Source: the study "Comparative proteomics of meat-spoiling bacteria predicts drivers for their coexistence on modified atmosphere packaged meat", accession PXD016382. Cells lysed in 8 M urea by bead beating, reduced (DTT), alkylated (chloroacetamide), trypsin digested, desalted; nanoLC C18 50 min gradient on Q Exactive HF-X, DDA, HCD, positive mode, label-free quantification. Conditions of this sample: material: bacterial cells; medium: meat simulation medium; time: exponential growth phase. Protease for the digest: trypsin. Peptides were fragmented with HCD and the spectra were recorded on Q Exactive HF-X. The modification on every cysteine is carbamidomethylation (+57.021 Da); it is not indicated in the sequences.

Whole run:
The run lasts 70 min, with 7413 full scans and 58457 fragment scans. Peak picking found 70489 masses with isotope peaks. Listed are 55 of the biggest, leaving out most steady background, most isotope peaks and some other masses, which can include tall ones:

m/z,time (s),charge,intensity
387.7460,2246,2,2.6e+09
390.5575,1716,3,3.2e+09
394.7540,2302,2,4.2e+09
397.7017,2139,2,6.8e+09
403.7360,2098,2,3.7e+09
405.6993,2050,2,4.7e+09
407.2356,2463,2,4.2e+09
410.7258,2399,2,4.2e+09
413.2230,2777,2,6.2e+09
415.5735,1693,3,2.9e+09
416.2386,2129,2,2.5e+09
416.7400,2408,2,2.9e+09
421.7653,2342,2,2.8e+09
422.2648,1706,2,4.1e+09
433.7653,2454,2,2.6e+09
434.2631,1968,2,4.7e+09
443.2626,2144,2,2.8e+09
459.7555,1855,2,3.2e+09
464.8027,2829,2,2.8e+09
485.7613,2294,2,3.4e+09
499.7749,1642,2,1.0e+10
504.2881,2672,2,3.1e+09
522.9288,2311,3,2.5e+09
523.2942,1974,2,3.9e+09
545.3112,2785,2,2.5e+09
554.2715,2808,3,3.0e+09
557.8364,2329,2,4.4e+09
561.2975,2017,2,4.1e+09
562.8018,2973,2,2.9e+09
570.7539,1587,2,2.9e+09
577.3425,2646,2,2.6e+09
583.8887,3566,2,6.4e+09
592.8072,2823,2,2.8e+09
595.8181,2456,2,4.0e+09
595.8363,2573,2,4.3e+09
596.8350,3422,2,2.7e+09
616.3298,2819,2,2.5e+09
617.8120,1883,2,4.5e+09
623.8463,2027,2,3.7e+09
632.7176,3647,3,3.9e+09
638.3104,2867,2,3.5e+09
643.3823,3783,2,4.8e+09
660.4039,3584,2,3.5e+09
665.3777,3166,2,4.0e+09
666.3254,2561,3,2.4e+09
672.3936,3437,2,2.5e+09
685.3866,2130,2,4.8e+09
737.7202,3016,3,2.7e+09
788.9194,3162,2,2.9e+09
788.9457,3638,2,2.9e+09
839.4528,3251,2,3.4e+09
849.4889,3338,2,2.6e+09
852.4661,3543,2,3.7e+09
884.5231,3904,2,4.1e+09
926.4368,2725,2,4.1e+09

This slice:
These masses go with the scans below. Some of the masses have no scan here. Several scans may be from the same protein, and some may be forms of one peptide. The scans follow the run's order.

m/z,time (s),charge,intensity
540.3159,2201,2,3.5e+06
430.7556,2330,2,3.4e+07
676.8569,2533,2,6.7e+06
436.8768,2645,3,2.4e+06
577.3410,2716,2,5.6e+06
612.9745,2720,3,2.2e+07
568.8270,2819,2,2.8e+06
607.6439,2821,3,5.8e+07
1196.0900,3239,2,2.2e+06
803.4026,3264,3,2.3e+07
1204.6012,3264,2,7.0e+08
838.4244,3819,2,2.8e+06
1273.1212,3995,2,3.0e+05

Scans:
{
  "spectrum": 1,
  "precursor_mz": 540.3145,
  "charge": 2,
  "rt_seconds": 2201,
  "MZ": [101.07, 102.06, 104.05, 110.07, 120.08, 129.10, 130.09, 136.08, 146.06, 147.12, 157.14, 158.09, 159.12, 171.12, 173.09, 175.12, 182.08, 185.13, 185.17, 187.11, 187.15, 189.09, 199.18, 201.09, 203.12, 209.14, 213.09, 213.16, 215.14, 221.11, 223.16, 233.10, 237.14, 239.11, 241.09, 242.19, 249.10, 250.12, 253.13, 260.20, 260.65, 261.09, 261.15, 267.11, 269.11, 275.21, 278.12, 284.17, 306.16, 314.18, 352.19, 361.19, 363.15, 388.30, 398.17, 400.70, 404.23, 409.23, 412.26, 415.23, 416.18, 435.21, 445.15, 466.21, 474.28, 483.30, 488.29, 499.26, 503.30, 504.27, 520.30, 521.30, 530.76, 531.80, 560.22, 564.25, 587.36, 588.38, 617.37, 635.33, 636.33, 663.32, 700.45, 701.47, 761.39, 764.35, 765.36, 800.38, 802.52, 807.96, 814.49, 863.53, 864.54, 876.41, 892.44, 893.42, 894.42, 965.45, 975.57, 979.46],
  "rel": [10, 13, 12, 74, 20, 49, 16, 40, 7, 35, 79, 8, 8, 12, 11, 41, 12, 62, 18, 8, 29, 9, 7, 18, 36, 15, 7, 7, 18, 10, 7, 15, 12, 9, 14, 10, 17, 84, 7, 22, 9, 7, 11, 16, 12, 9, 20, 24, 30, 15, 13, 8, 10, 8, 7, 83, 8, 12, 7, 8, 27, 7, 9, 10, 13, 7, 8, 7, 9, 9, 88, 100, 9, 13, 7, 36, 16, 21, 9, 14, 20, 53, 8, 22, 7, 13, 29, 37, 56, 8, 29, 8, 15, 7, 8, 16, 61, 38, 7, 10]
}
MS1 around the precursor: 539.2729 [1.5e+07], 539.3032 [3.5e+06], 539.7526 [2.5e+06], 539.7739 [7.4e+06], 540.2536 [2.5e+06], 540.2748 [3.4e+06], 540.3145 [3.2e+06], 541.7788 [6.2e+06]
Call: NYTLAELKK, probability 0.90
Ions assigned: {"250.12": "a2", "802.52": "y7", "129.10": "y1-H2O", "136.08": "imm Y", "147.12": "y1", "701.47": "y6", "588.38": "y5", "278.12": "b2", "130.09": "y1-NH3", "531.80": "precursor-NH3^2+", "102.06": "imm E", "275.21": "y2", "388.30": "y3", "483.30": "y8^2+", "261.09": "b2-NH3"}
Apparently also in the isolation window: LAEEDPTFR, charge 2, m/z 539.27; its peaks: y1 175.12, b2 185.13, b3 314.18, y4 520.30, y5 635.33, y7 893.42

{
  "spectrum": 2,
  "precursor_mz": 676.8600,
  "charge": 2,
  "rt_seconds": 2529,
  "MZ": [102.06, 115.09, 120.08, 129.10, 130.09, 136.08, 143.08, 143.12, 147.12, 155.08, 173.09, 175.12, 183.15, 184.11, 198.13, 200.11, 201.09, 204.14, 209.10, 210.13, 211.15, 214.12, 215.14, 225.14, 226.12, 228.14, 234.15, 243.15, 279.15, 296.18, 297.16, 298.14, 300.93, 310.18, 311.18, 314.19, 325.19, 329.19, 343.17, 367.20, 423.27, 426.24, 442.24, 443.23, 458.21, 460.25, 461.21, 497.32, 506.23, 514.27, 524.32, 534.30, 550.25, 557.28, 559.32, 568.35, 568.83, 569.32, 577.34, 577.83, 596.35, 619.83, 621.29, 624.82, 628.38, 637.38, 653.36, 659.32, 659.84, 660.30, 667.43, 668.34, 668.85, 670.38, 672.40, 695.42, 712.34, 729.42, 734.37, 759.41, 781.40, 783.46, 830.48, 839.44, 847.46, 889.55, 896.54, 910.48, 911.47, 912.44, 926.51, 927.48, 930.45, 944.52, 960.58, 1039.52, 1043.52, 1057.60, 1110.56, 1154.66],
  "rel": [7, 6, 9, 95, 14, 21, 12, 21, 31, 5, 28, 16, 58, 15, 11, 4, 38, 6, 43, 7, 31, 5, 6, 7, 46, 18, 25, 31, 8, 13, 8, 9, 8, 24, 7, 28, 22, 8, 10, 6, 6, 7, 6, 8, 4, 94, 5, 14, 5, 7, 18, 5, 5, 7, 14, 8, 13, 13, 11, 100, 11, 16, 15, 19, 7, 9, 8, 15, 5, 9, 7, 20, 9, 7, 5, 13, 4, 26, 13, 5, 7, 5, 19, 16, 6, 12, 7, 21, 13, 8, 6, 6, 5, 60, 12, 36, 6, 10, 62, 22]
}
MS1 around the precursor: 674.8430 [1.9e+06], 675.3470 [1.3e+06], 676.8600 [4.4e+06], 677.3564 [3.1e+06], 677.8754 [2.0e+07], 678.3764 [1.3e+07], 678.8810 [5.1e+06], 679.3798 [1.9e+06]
Call: NKAEAWETLYK, probability 0.90
Ions assigned: {"129.10": "y1-H2O", "1110.56": "y9", "226.12": "b2-NH3", "1039.52": "y8", "243.15": "b2", "147.12": "y1", "314.19": "b3", "310.18": "y2", "136.08": "imm Y", "910.48": "y7", "668.34": "precursor-NH3^2+", "524.32": "y4", "839.44": "y6", "619.83": "y10^2+", "130.09": "y1-NH3", "296.18": "b3-H2O", "653.36": "y5", "912.44": "b8-H2O", "329.19": "int KAE", "297.16": "b3-NH3", "443.23": "b4", "225.14": "b2-H2O", "102.06": "imm E", "514.27": "b5", "423.27": "y3", "1043.52": "b9", "930.45": "b8", "458.21": "int AEAW"}
Apparently also in the isolation window: LNDYLIANNM[+15.9949]R, charge 2, m/z 676.85; its peaks: y1 175.12, b2 228.14, b3 343.17, b4 506.23, y4 550.25, y5 621.29, y6 734.37, y7 847.46

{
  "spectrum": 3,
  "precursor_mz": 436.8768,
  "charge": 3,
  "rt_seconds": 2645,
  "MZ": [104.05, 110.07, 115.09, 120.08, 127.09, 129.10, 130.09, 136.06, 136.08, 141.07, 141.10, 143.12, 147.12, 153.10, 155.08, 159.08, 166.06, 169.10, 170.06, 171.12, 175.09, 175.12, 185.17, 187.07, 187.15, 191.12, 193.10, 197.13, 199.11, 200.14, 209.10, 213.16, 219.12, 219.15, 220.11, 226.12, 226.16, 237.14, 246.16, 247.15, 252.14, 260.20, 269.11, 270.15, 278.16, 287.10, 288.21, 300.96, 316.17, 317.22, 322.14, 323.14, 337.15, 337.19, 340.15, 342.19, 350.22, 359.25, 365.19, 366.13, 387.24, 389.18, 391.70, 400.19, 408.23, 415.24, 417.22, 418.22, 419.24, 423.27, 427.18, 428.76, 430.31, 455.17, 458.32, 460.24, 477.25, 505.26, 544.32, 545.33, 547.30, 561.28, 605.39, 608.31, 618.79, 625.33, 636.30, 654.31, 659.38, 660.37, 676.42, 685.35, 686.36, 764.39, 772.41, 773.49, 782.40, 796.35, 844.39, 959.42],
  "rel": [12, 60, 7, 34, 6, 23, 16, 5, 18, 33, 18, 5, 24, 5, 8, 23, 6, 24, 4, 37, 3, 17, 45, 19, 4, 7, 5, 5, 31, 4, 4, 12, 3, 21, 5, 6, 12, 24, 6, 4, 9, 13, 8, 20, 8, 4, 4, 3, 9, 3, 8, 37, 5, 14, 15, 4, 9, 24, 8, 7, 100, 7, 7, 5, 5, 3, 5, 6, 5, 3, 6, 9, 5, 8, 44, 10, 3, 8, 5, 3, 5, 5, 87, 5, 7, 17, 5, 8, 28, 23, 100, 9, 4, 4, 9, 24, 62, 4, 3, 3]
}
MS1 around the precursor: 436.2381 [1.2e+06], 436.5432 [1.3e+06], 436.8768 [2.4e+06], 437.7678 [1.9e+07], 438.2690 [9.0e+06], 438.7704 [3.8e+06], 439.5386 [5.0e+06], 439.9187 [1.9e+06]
Call: ADAMHPPFYMK selected as M+1, probability 0.95
Ions assigned: {"782.40": "y6", "110.07": "imm H", "120.08": "imm F", "147.12": "y1", "159.08": "a2", "129.10": "y1-H2O", "187.07": "b2", "136.08": "imm Y", "130.09": "y1-NH3", "340.15": "int AMH", "104.05": "imm M", "460.24": "y7^2+", "685.35": "y5", "455.17": "int DAMH", "654.31": "precursor^2+", "278.16": "y2", "505.26": "int PPFY", "618.79": "y10^2+", "391.70": "y6^2+", "636.30": "int PPFYM", "561.28": "y9^2+", "342.19": "int PPF"}

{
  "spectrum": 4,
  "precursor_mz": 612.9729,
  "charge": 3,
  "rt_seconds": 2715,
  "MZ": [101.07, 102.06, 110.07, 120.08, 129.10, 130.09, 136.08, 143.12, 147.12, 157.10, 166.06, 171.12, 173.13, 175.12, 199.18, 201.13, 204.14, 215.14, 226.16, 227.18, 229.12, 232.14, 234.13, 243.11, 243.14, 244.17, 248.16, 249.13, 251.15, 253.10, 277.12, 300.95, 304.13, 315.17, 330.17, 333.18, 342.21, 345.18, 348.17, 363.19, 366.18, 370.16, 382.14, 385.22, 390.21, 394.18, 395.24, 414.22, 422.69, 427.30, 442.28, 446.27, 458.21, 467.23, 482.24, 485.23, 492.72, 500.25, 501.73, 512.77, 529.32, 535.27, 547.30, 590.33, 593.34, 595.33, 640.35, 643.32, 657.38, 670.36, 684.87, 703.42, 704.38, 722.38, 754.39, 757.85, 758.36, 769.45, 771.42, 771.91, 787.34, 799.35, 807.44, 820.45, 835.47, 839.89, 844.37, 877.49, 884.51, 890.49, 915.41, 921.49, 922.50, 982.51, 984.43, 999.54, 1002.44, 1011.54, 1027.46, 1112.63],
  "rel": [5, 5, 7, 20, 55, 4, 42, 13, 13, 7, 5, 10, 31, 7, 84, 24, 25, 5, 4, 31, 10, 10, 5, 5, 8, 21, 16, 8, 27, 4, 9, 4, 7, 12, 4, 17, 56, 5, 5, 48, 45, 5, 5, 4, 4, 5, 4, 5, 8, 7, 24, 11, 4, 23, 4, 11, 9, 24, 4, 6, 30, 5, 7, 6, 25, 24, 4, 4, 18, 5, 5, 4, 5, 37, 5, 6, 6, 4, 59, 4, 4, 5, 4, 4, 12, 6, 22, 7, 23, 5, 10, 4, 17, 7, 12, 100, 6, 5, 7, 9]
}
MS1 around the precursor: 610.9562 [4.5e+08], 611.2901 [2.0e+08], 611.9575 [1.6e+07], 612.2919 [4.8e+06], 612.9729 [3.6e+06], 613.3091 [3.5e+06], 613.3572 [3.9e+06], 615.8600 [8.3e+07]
Call: M[+15.9949]SHISTGGGASLEFIEGK, probability 0.99
Ions assigned: {"129.10": "y1-H2O", "722.38": "y6", "593.34": "y5", "204.14": "y2", "844.37": "b9", "120.08": "imm F", "333.18": "y3", "922.50": "y8", "147.12": "y1", "984.43": "b11-H2O", "835.47": "y7", "315.17": "y3-H2O", "485.23": "b4", "446.27": "y4", "915.41": "b10", "492.72": "b11-H2O^2+", "422.69": "b9^2+", "110.07": "imm H", "1002.44": "b11", "394.18": "b8^2+", "704.38": "y6-H2O", "243.11": "int GGGA", "102.06": "imm E", "501.73": "b11^2+", "458.21": "b10^2+", "330.17": "int SLE", "130.09": "y1-NH3", "390.21": "int LEF"}
Apparently also in the isolation window: IIDINQSPIGR, charge 2, m/z 613.36; its peaks: y1 175.12, b2 227.18, y2 232.14, b3 342.21, y4 442.28, y5 529.32, y6 657.38, y7 771.42, y8 884.51, y9 999.54, y10 1112.63

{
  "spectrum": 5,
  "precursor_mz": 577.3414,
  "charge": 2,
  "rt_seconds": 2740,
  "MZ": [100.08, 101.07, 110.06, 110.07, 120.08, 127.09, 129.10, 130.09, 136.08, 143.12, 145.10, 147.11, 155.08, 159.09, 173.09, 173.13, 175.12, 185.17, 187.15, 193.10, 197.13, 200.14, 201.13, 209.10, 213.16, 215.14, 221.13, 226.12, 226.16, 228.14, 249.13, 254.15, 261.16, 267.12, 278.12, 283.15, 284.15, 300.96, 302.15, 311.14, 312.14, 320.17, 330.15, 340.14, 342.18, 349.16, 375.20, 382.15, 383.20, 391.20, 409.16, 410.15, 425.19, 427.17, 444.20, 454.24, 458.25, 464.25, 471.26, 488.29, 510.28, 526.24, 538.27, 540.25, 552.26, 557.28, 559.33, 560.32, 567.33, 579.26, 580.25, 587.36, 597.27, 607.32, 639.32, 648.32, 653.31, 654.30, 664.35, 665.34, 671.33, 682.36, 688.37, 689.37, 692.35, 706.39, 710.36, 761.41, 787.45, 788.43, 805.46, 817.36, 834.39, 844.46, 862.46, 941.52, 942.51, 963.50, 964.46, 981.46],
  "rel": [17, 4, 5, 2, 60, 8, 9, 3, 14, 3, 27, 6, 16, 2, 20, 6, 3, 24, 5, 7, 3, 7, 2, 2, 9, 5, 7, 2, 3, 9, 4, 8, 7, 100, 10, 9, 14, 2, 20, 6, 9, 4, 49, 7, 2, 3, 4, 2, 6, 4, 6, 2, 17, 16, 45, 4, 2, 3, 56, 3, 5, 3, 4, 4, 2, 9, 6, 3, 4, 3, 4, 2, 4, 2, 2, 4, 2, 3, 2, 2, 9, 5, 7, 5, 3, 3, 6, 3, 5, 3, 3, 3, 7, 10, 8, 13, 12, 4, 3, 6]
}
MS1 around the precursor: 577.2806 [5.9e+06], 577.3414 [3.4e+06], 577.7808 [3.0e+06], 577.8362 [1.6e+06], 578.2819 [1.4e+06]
Call: VLPGVEALNNK, probability 0.99
Ions assigned: {"471.26": "y9^2+", "185.17": "a2", "941.52": "y9", "844.46": "y8", "129.10": "y1-H2O", "213.16": "b2", "688.37": "y6", "261.16": "y2", "559.33": "y5", "147.11": "y1", "787.45": "y7", "375.20": "y3", "130.09": "y1-NH3", "488.29": "y4"}

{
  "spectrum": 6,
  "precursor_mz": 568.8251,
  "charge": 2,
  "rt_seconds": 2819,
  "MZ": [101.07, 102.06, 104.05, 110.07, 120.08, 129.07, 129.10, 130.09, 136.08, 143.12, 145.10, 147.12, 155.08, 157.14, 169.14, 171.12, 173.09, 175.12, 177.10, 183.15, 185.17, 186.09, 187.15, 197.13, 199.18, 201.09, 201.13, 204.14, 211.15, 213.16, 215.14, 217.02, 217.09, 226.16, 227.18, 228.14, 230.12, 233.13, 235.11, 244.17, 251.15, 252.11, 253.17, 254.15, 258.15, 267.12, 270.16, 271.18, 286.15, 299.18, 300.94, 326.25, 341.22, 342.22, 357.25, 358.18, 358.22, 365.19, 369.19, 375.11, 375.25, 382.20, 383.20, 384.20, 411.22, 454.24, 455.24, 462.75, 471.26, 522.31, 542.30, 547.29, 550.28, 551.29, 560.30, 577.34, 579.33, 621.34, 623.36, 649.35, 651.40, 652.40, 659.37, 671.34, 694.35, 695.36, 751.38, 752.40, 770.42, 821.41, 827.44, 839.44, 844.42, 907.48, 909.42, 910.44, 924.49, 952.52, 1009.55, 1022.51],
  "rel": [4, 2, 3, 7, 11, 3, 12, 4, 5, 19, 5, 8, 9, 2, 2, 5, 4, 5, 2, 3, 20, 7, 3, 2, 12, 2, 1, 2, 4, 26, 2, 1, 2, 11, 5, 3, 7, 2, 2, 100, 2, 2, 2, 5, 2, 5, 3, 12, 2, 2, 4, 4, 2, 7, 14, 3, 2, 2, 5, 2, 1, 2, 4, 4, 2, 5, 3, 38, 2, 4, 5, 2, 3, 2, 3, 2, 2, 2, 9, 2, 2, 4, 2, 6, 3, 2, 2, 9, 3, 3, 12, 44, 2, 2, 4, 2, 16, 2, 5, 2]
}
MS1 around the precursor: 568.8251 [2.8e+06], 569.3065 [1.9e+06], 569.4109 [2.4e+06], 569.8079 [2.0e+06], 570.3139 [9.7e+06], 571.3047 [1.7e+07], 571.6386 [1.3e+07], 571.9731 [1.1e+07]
Call: VLPGVEALN[-17.0265]NK, probability 0.35 / VLPGVEALNN[-17.0265]K, probability 0.35 / another sequence or form, probability 0.30
These differ only in where the modification sits.
Ions assigned under the best match: {"462.75": "y9^2+", "213.16": "b2", "185.17": "a2", "924.49": "y9", "129.10": "y1-H2O", "827.44": "y8", "752.40": "y7-H2O", "147.12": "y1", "671.34": "y6", "254.15": "int PGV", "542.30": "y5", "454.24": "y4-NH3", "383.20": "int PGVE", "130.09": "y1-NH3", "770.42": "y7", "358.18": "y3", "102.06": "imm E", "286.15": "int GVE", "577.34": "b6-H2O", "471.26": "y4"}

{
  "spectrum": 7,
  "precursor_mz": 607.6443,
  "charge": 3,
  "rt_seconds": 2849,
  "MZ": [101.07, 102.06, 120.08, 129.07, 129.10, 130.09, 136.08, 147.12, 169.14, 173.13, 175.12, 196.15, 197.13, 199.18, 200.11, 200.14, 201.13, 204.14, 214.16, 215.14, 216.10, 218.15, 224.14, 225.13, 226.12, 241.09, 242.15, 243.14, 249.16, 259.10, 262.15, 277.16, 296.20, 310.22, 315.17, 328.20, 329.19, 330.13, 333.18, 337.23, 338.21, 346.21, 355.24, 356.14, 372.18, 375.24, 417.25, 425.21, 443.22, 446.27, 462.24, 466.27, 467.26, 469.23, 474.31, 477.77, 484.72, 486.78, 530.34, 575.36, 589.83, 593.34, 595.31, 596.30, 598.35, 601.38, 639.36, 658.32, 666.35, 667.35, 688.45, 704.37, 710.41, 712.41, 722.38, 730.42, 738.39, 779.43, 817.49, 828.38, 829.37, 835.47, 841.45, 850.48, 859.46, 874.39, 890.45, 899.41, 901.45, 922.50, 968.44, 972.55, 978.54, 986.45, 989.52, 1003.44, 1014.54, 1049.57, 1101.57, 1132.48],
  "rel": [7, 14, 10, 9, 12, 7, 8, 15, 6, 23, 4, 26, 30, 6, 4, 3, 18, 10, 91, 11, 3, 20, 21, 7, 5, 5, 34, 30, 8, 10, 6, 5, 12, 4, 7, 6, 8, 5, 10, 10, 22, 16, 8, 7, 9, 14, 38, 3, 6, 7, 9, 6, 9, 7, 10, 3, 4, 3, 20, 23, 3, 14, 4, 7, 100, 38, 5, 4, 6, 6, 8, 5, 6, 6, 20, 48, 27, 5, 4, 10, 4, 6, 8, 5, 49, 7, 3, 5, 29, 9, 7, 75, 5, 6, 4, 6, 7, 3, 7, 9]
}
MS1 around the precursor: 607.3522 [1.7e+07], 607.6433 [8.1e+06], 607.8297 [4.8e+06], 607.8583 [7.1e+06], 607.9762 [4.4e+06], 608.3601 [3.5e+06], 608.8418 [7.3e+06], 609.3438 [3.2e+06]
Compared with scan 4, the neutral mass is about 15.99 Da lighter. The peaks in common include scan 4's y1, y2, y3, y4, y5, y6, y7 and y8. Moved by the same mass: that scan's b9 to 828.38, b11 to 986.45.
Call: MSHISTGGGASLEFIEGK, probability 0.90
Ions assigned: {"722.38": "y6", "147.12": "y1", "102.06": "imm E", "593.34": "y5", "129.10": "y1-H2O", "204.14": "y2", "333.18": "y3", "828.38": "b9", "120.08": "imm F", "922.50": "y8", "315.17": "y3-H2O", "968.44": "b11-H2O", "469.23": "b4", "356.14": "b3", "130.09": "y1-NH3", "446.27": "y4", "835.47": "y7", "986.45": "b11", "704.37": "y6-H2O", "484.72": "b11-H2O^2+"}
Apparently also in the isolation window: KGDELDSEEELTVLSR, charge 3, m/z 607.31; its peaks: y1 175.12, y2 262.15, y3 375.24, y4 474.31, y5 575.36, b6 658.32, y6 688.45, y7 817.49, b8 874.39, b9 1003.44, b10 1132.48

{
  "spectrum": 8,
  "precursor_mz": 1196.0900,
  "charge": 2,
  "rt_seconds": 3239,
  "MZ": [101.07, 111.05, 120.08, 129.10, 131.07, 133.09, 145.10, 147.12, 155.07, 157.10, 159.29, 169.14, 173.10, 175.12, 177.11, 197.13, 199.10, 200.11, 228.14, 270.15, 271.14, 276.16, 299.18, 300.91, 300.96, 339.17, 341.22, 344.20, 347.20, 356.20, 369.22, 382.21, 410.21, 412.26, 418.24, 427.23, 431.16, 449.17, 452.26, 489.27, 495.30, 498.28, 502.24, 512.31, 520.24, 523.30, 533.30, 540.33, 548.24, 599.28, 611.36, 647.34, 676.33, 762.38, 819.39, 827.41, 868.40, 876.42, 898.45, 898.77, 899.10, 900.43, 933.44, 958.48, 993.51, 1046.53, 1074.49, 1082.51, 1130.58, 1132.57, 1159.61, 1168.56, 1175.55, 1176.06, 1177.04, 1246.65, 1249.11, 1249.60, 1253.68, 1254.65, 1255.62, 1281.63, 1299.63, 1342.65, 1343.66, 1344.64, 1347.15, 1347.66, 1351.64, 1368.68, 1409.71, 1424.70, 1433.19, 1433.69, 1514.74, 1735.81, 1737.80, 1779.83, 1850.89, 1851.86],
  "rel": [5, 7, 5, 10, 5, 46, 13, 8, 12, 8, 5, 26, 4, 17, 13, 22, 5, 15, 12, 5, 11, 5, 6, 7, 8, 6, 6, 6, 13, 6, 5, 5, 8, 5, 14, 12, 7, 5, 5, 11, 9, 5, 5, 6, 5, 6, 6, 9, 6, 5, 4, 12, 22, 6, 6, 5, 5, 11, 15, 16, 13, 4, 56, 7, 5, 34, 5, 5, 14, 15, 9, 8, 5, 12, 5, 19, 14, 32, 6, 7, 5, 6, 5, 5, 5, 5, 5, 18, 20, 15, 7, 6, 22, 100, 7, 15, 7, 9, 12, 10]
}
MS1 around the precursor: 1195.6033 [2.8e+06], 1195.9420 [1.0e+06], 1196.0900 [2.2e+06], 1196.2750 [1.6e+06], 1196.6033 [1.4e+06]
Call: unidentified

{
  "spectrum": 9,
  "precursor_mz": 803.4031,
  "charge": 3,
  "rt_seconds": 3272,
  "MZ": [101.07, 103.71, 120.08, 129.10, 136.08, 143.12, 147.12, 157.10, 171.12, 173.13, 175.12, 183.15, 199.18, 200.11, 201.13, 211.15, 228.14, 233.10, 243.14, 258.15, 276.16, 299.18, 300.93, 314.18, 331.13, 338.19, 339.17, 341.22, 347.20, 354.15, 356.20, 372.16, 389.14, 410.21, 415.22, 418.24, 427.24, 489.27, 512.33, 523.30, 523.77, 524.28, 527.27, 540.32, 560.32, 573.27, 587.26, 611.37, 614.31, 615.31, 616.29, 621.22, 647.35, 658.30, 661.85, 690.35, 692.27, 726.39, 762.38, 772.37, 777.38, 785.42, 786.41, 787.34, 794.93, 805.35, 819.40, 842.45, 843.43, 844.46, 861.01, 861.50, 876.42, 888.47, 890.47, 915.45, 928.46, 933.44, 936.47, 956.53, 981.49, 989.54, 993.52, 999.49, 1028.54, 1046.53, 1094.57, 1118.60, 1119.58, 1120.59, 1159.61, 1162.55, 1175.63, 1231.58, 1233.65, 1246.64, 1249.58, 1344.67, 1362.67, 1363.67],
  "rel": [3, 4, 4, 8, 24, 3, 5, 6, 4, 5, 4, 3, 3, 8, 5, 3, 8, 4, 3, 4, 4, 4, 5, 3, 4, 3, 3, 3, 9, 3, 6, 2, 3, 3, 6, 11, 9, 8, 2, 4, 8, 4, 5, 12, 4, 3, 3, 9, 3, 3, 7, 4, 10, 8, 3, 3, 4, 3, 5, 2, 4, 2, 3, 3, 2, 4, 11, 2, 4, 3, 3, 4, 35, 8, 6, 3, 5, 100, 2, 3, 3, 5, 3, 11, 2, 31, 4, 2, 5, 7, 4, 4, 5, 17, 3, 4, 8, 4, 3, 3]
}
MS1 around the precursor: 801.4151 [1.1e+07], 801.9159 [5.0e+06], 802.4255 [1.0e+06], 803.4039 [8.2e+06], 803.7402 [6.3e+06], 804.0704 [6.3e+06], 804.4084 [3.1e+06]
Call: GVAQALADSDAYSIIGGGDSAAAAEK, probability 0.99
Ions assigned: {"933.44": "y11", "876.42": "y10", "1046.53": "y12", "136.08": "imm Y", "1231.58": "b13-H2O", "540.32": "b6", "819.40": "y9", "418.24": "y4", "999.49": "b11", "647.35": "y7", "611.37": "b7", "427.24": "b5", "347.20": "y3", "228.14": "b3", "523.77": "y12^2+", "489.27": "y5", "129.10": "a2", "1249.58": "b13", "200.11": "int AQ", "157.10": "b2", "356.20": "b4", "762.38": "y8", "147.12": "y1", "173.13": "int SI-CO", "201.13": "int SI", "928.46": "b10", "1246.64": "y14", "171.12": "int VA", "1159.61": "y13", "299.18": "int VAQ", "1162.55": "b12", "258.15": "y2-H2O", "560.32": "y6", "276.16": "y2", "523.30": "b6-NH3", "1344.67": "b14-H2O", "331.13": "int GDSA", "615.31": "y14-NH3^2+", "410.21": "b5-NH3", "101.07": "imm Q", "339.17": "b4-NH3", "726.39": "b8", "341.22": "int IIGG", "389.14": "int ADSD", "1363.67": "b14 isotope", "143.12": "int VA-CO", "338.19": "b4-H2O", "1362.67": "b14", "512.33": "a6"}

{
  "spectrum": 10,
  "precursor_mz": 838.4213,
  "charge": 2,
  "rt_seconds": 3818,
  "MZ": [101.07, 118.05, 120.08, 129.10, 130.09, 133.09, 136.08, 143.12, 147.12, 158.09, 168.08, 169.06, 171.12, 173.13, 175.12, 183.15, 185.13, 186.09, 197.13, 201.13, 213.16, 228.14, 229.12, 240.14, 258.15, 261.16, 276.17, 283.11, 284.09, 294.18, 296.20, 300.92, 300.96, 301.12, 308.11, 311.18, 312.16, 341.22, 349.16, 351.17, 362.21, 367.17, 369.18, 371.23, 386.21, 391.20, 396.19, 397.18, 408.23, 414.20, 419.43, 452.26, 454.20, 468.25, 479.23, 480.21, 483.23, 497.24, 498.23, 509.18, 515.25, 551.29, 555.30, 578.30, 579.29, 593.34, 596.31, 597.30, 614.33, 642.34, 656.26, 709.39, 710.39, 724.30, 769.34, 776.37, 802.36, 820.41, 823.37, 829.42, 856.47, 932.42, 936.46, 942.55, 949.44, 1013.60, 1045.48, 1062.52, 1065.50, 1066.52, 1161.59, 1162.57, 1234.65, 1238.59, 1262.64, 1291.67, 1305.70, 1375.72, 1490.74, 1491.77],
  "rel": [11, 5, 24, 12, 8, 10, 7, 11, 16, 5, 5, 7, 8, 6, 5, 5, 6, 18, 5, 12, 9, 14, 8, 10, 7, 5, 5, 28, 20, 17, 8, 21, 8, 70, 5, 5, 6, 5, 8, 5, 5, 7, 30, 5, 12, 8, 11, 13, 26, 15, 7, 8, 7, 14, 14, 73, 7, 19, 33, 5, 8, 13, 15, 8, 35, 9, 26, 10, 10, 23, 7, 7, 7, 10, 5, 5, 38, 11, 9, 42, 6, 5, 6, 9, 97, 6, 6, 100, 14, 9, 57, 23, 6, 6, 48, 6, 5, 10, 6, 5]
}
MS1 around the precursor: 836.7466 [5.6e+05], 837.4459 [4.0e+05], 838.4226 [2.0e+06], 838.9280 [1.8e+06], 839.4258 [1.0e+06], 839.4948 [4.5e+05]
Call: QGDLTVIFCSFNFK, probability 0.99
Ions assigned: {"1062.52": "y8", "949.44": "y7", "301.12": "b3", "1161.59": "y9", "1262.64": "y10", "829.42": "precursor-H2O^2+", "802.36": "y6", "498.23": "b5-NH3", "283.11": "b3-H2O", "408.23": "y3", "596.31": "b6-H2O", "120.08": "imm F", "642.34": "y5", "284.09": "b3-NH3", "497.24": "b5-H2O", "186.09": "b2", "294.18": "y2", "147.12": "y1", "555.30": "y4", "414.20": "b4", "397.18": "b4-NH3", "386.21": "a4", "129.10": "y1-H2O", "201.13": "int TV", "101.07": "a1", "396.19": "b4-H2O", "597.30": "b6-NH3", "1375.72": "y11", "614.33": "b6", "213.16": "int VI", "130.09": "y1-NH3", "515.25": "b5", "229.12": "int DL", "349.16": "int SFN", "391.20": "y3-NH3", "169.06": "b2-NH3", "710.39": "b7-NH3", "709.39": "b7-H2O", "856.47": "b8-H2O", "173.13": "int TV-CO", "1490.74": "y12", "261.16": "int IF", "308.11": "int FC", "158.09": "a2", "276.17": "y2-H2O", "509.18": "int CSFN", "168.08": "b2-H2O", "932.42": "y7-NH3"}

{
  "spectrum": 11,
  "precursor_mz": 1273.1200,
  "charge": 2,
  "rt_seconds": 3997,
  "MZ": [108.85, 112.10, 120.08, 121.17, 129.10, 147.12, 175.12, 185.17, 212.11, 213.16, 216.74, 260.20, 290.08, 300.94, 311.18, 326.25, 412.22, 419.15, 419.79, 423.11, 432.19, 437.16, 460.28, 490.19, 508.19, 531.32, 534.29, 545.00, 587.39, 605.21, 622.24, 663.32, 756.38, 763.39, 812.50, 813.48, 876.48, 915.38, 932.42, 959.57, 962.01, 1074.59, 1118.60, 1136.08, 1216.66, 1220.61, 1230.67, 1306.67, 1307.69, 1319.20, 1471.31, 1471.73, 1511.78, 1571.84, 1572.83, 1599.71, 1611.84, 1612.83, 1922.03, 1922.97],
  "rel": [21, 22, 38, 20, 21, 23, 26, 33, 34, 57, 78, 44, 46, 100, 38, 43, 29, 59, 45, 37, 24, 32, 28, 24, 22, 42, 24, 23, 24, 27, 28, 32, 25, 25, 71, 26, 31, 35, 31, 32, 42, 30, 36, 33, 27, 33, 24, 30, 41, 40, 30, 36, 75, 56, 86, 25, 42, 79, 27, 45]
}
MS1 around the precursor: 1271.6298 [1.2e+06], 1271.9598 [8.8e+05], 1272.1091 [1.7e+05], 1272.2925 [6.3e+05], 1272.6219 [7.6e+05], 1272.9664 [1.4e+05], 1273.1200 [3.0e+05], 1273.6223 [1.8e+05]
Call: ECFANPNVTGFMTDFPALAAEIK selected as M+2, probability 0.75 / ECFANPN[+0.9840]VTGFMTDFPALAAEIK selected as M+1, probability 0.25
The 1 Da shift has two readings: isotope or deamidation.
Ions assigned under the best match: {"812.50": "y8", "419.15": "b3-H2O", "290.08": "b2", "260.20": "y2", "531.32": "y5", "1611.84": "y15", "1307.69": "y12 isotope", "120.08": "imm F", "311.18": "int PNV", "1118.60": "y21-H2O^2+", "915.38": "b8-NH3", "959.57": "y9", "437.16": "b3", "932.42": "b8", "1306.67": "y12", "1074.59": "y10", "622.24": "b5", "460.28": "y4", "605.21": "b5-NH3", "1922.03": "y18", "490.19": "b4-H2O", "147.12": "y1", "508.19": "b4", "129.10": "y1-H2O"}

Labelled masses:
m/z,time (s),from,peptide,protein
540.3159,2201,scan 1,NYTLAELKK,Glycerophosphodiester phosphodiesterase (A0A1D2K7A2)
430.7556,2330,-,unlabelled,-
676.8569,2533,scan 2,NKAEAWETLYK,Glycerophosphodiester phosphodiesterase (A0A1D2K7A2)
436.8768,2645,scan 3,ADAMHPPFYMK selected as M+1,Glycerophosphodiester phosphodiesterase (A0A1D2K7A2)
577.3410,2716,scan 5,VLPGVEALNNK,pgk
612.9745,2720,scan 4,M[+15.9949]SHISTGGGASLEFIEGK,pgk
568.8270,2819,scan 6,VLPGVEALN[-17.0265]NK (only a guess),"pgk, if the peptide is right"
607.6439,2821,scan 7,MSHISTGGGASLEFIEGK,pgk
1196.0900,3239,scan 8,unlabelled,-
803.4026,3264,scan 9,GVAQALADSDAYSIIGGGDSAAAAEK,pgk
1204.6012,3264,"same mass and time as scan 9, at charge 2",GVAQALADSDAYSIIGGGDSAAAAEK,pgk
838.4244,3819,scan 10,QGDLTVIFCSFNFK,Glycerophosphodiester phosphodiesterase (A0A1D2K7A2)
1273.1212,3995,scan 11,ECFANPNVTGFMTDFPALAAEIK selected as M+2 (uncertain),Glycerophosphodiester phosphodiesterase (A0A1D2K7A2)

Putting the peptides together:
- Scans 1, 2, 3, 10 and 11: 5 peptides of Glycerophosphodiester phosphodiesterase (CNY62_12165, A0A1D2K7A2). These scans cover residues 65-73, 129-142, 176-197 and 211-233 of its 243 residues.
- Scans 4, 5, 7 and 9: 3 peptides of Phosphoglycerate kinase (pgk, A0A1D2KJJ8). These scans cover residues 333-358 and 365-393 of its 393 residues. Scan 6 may belong here too.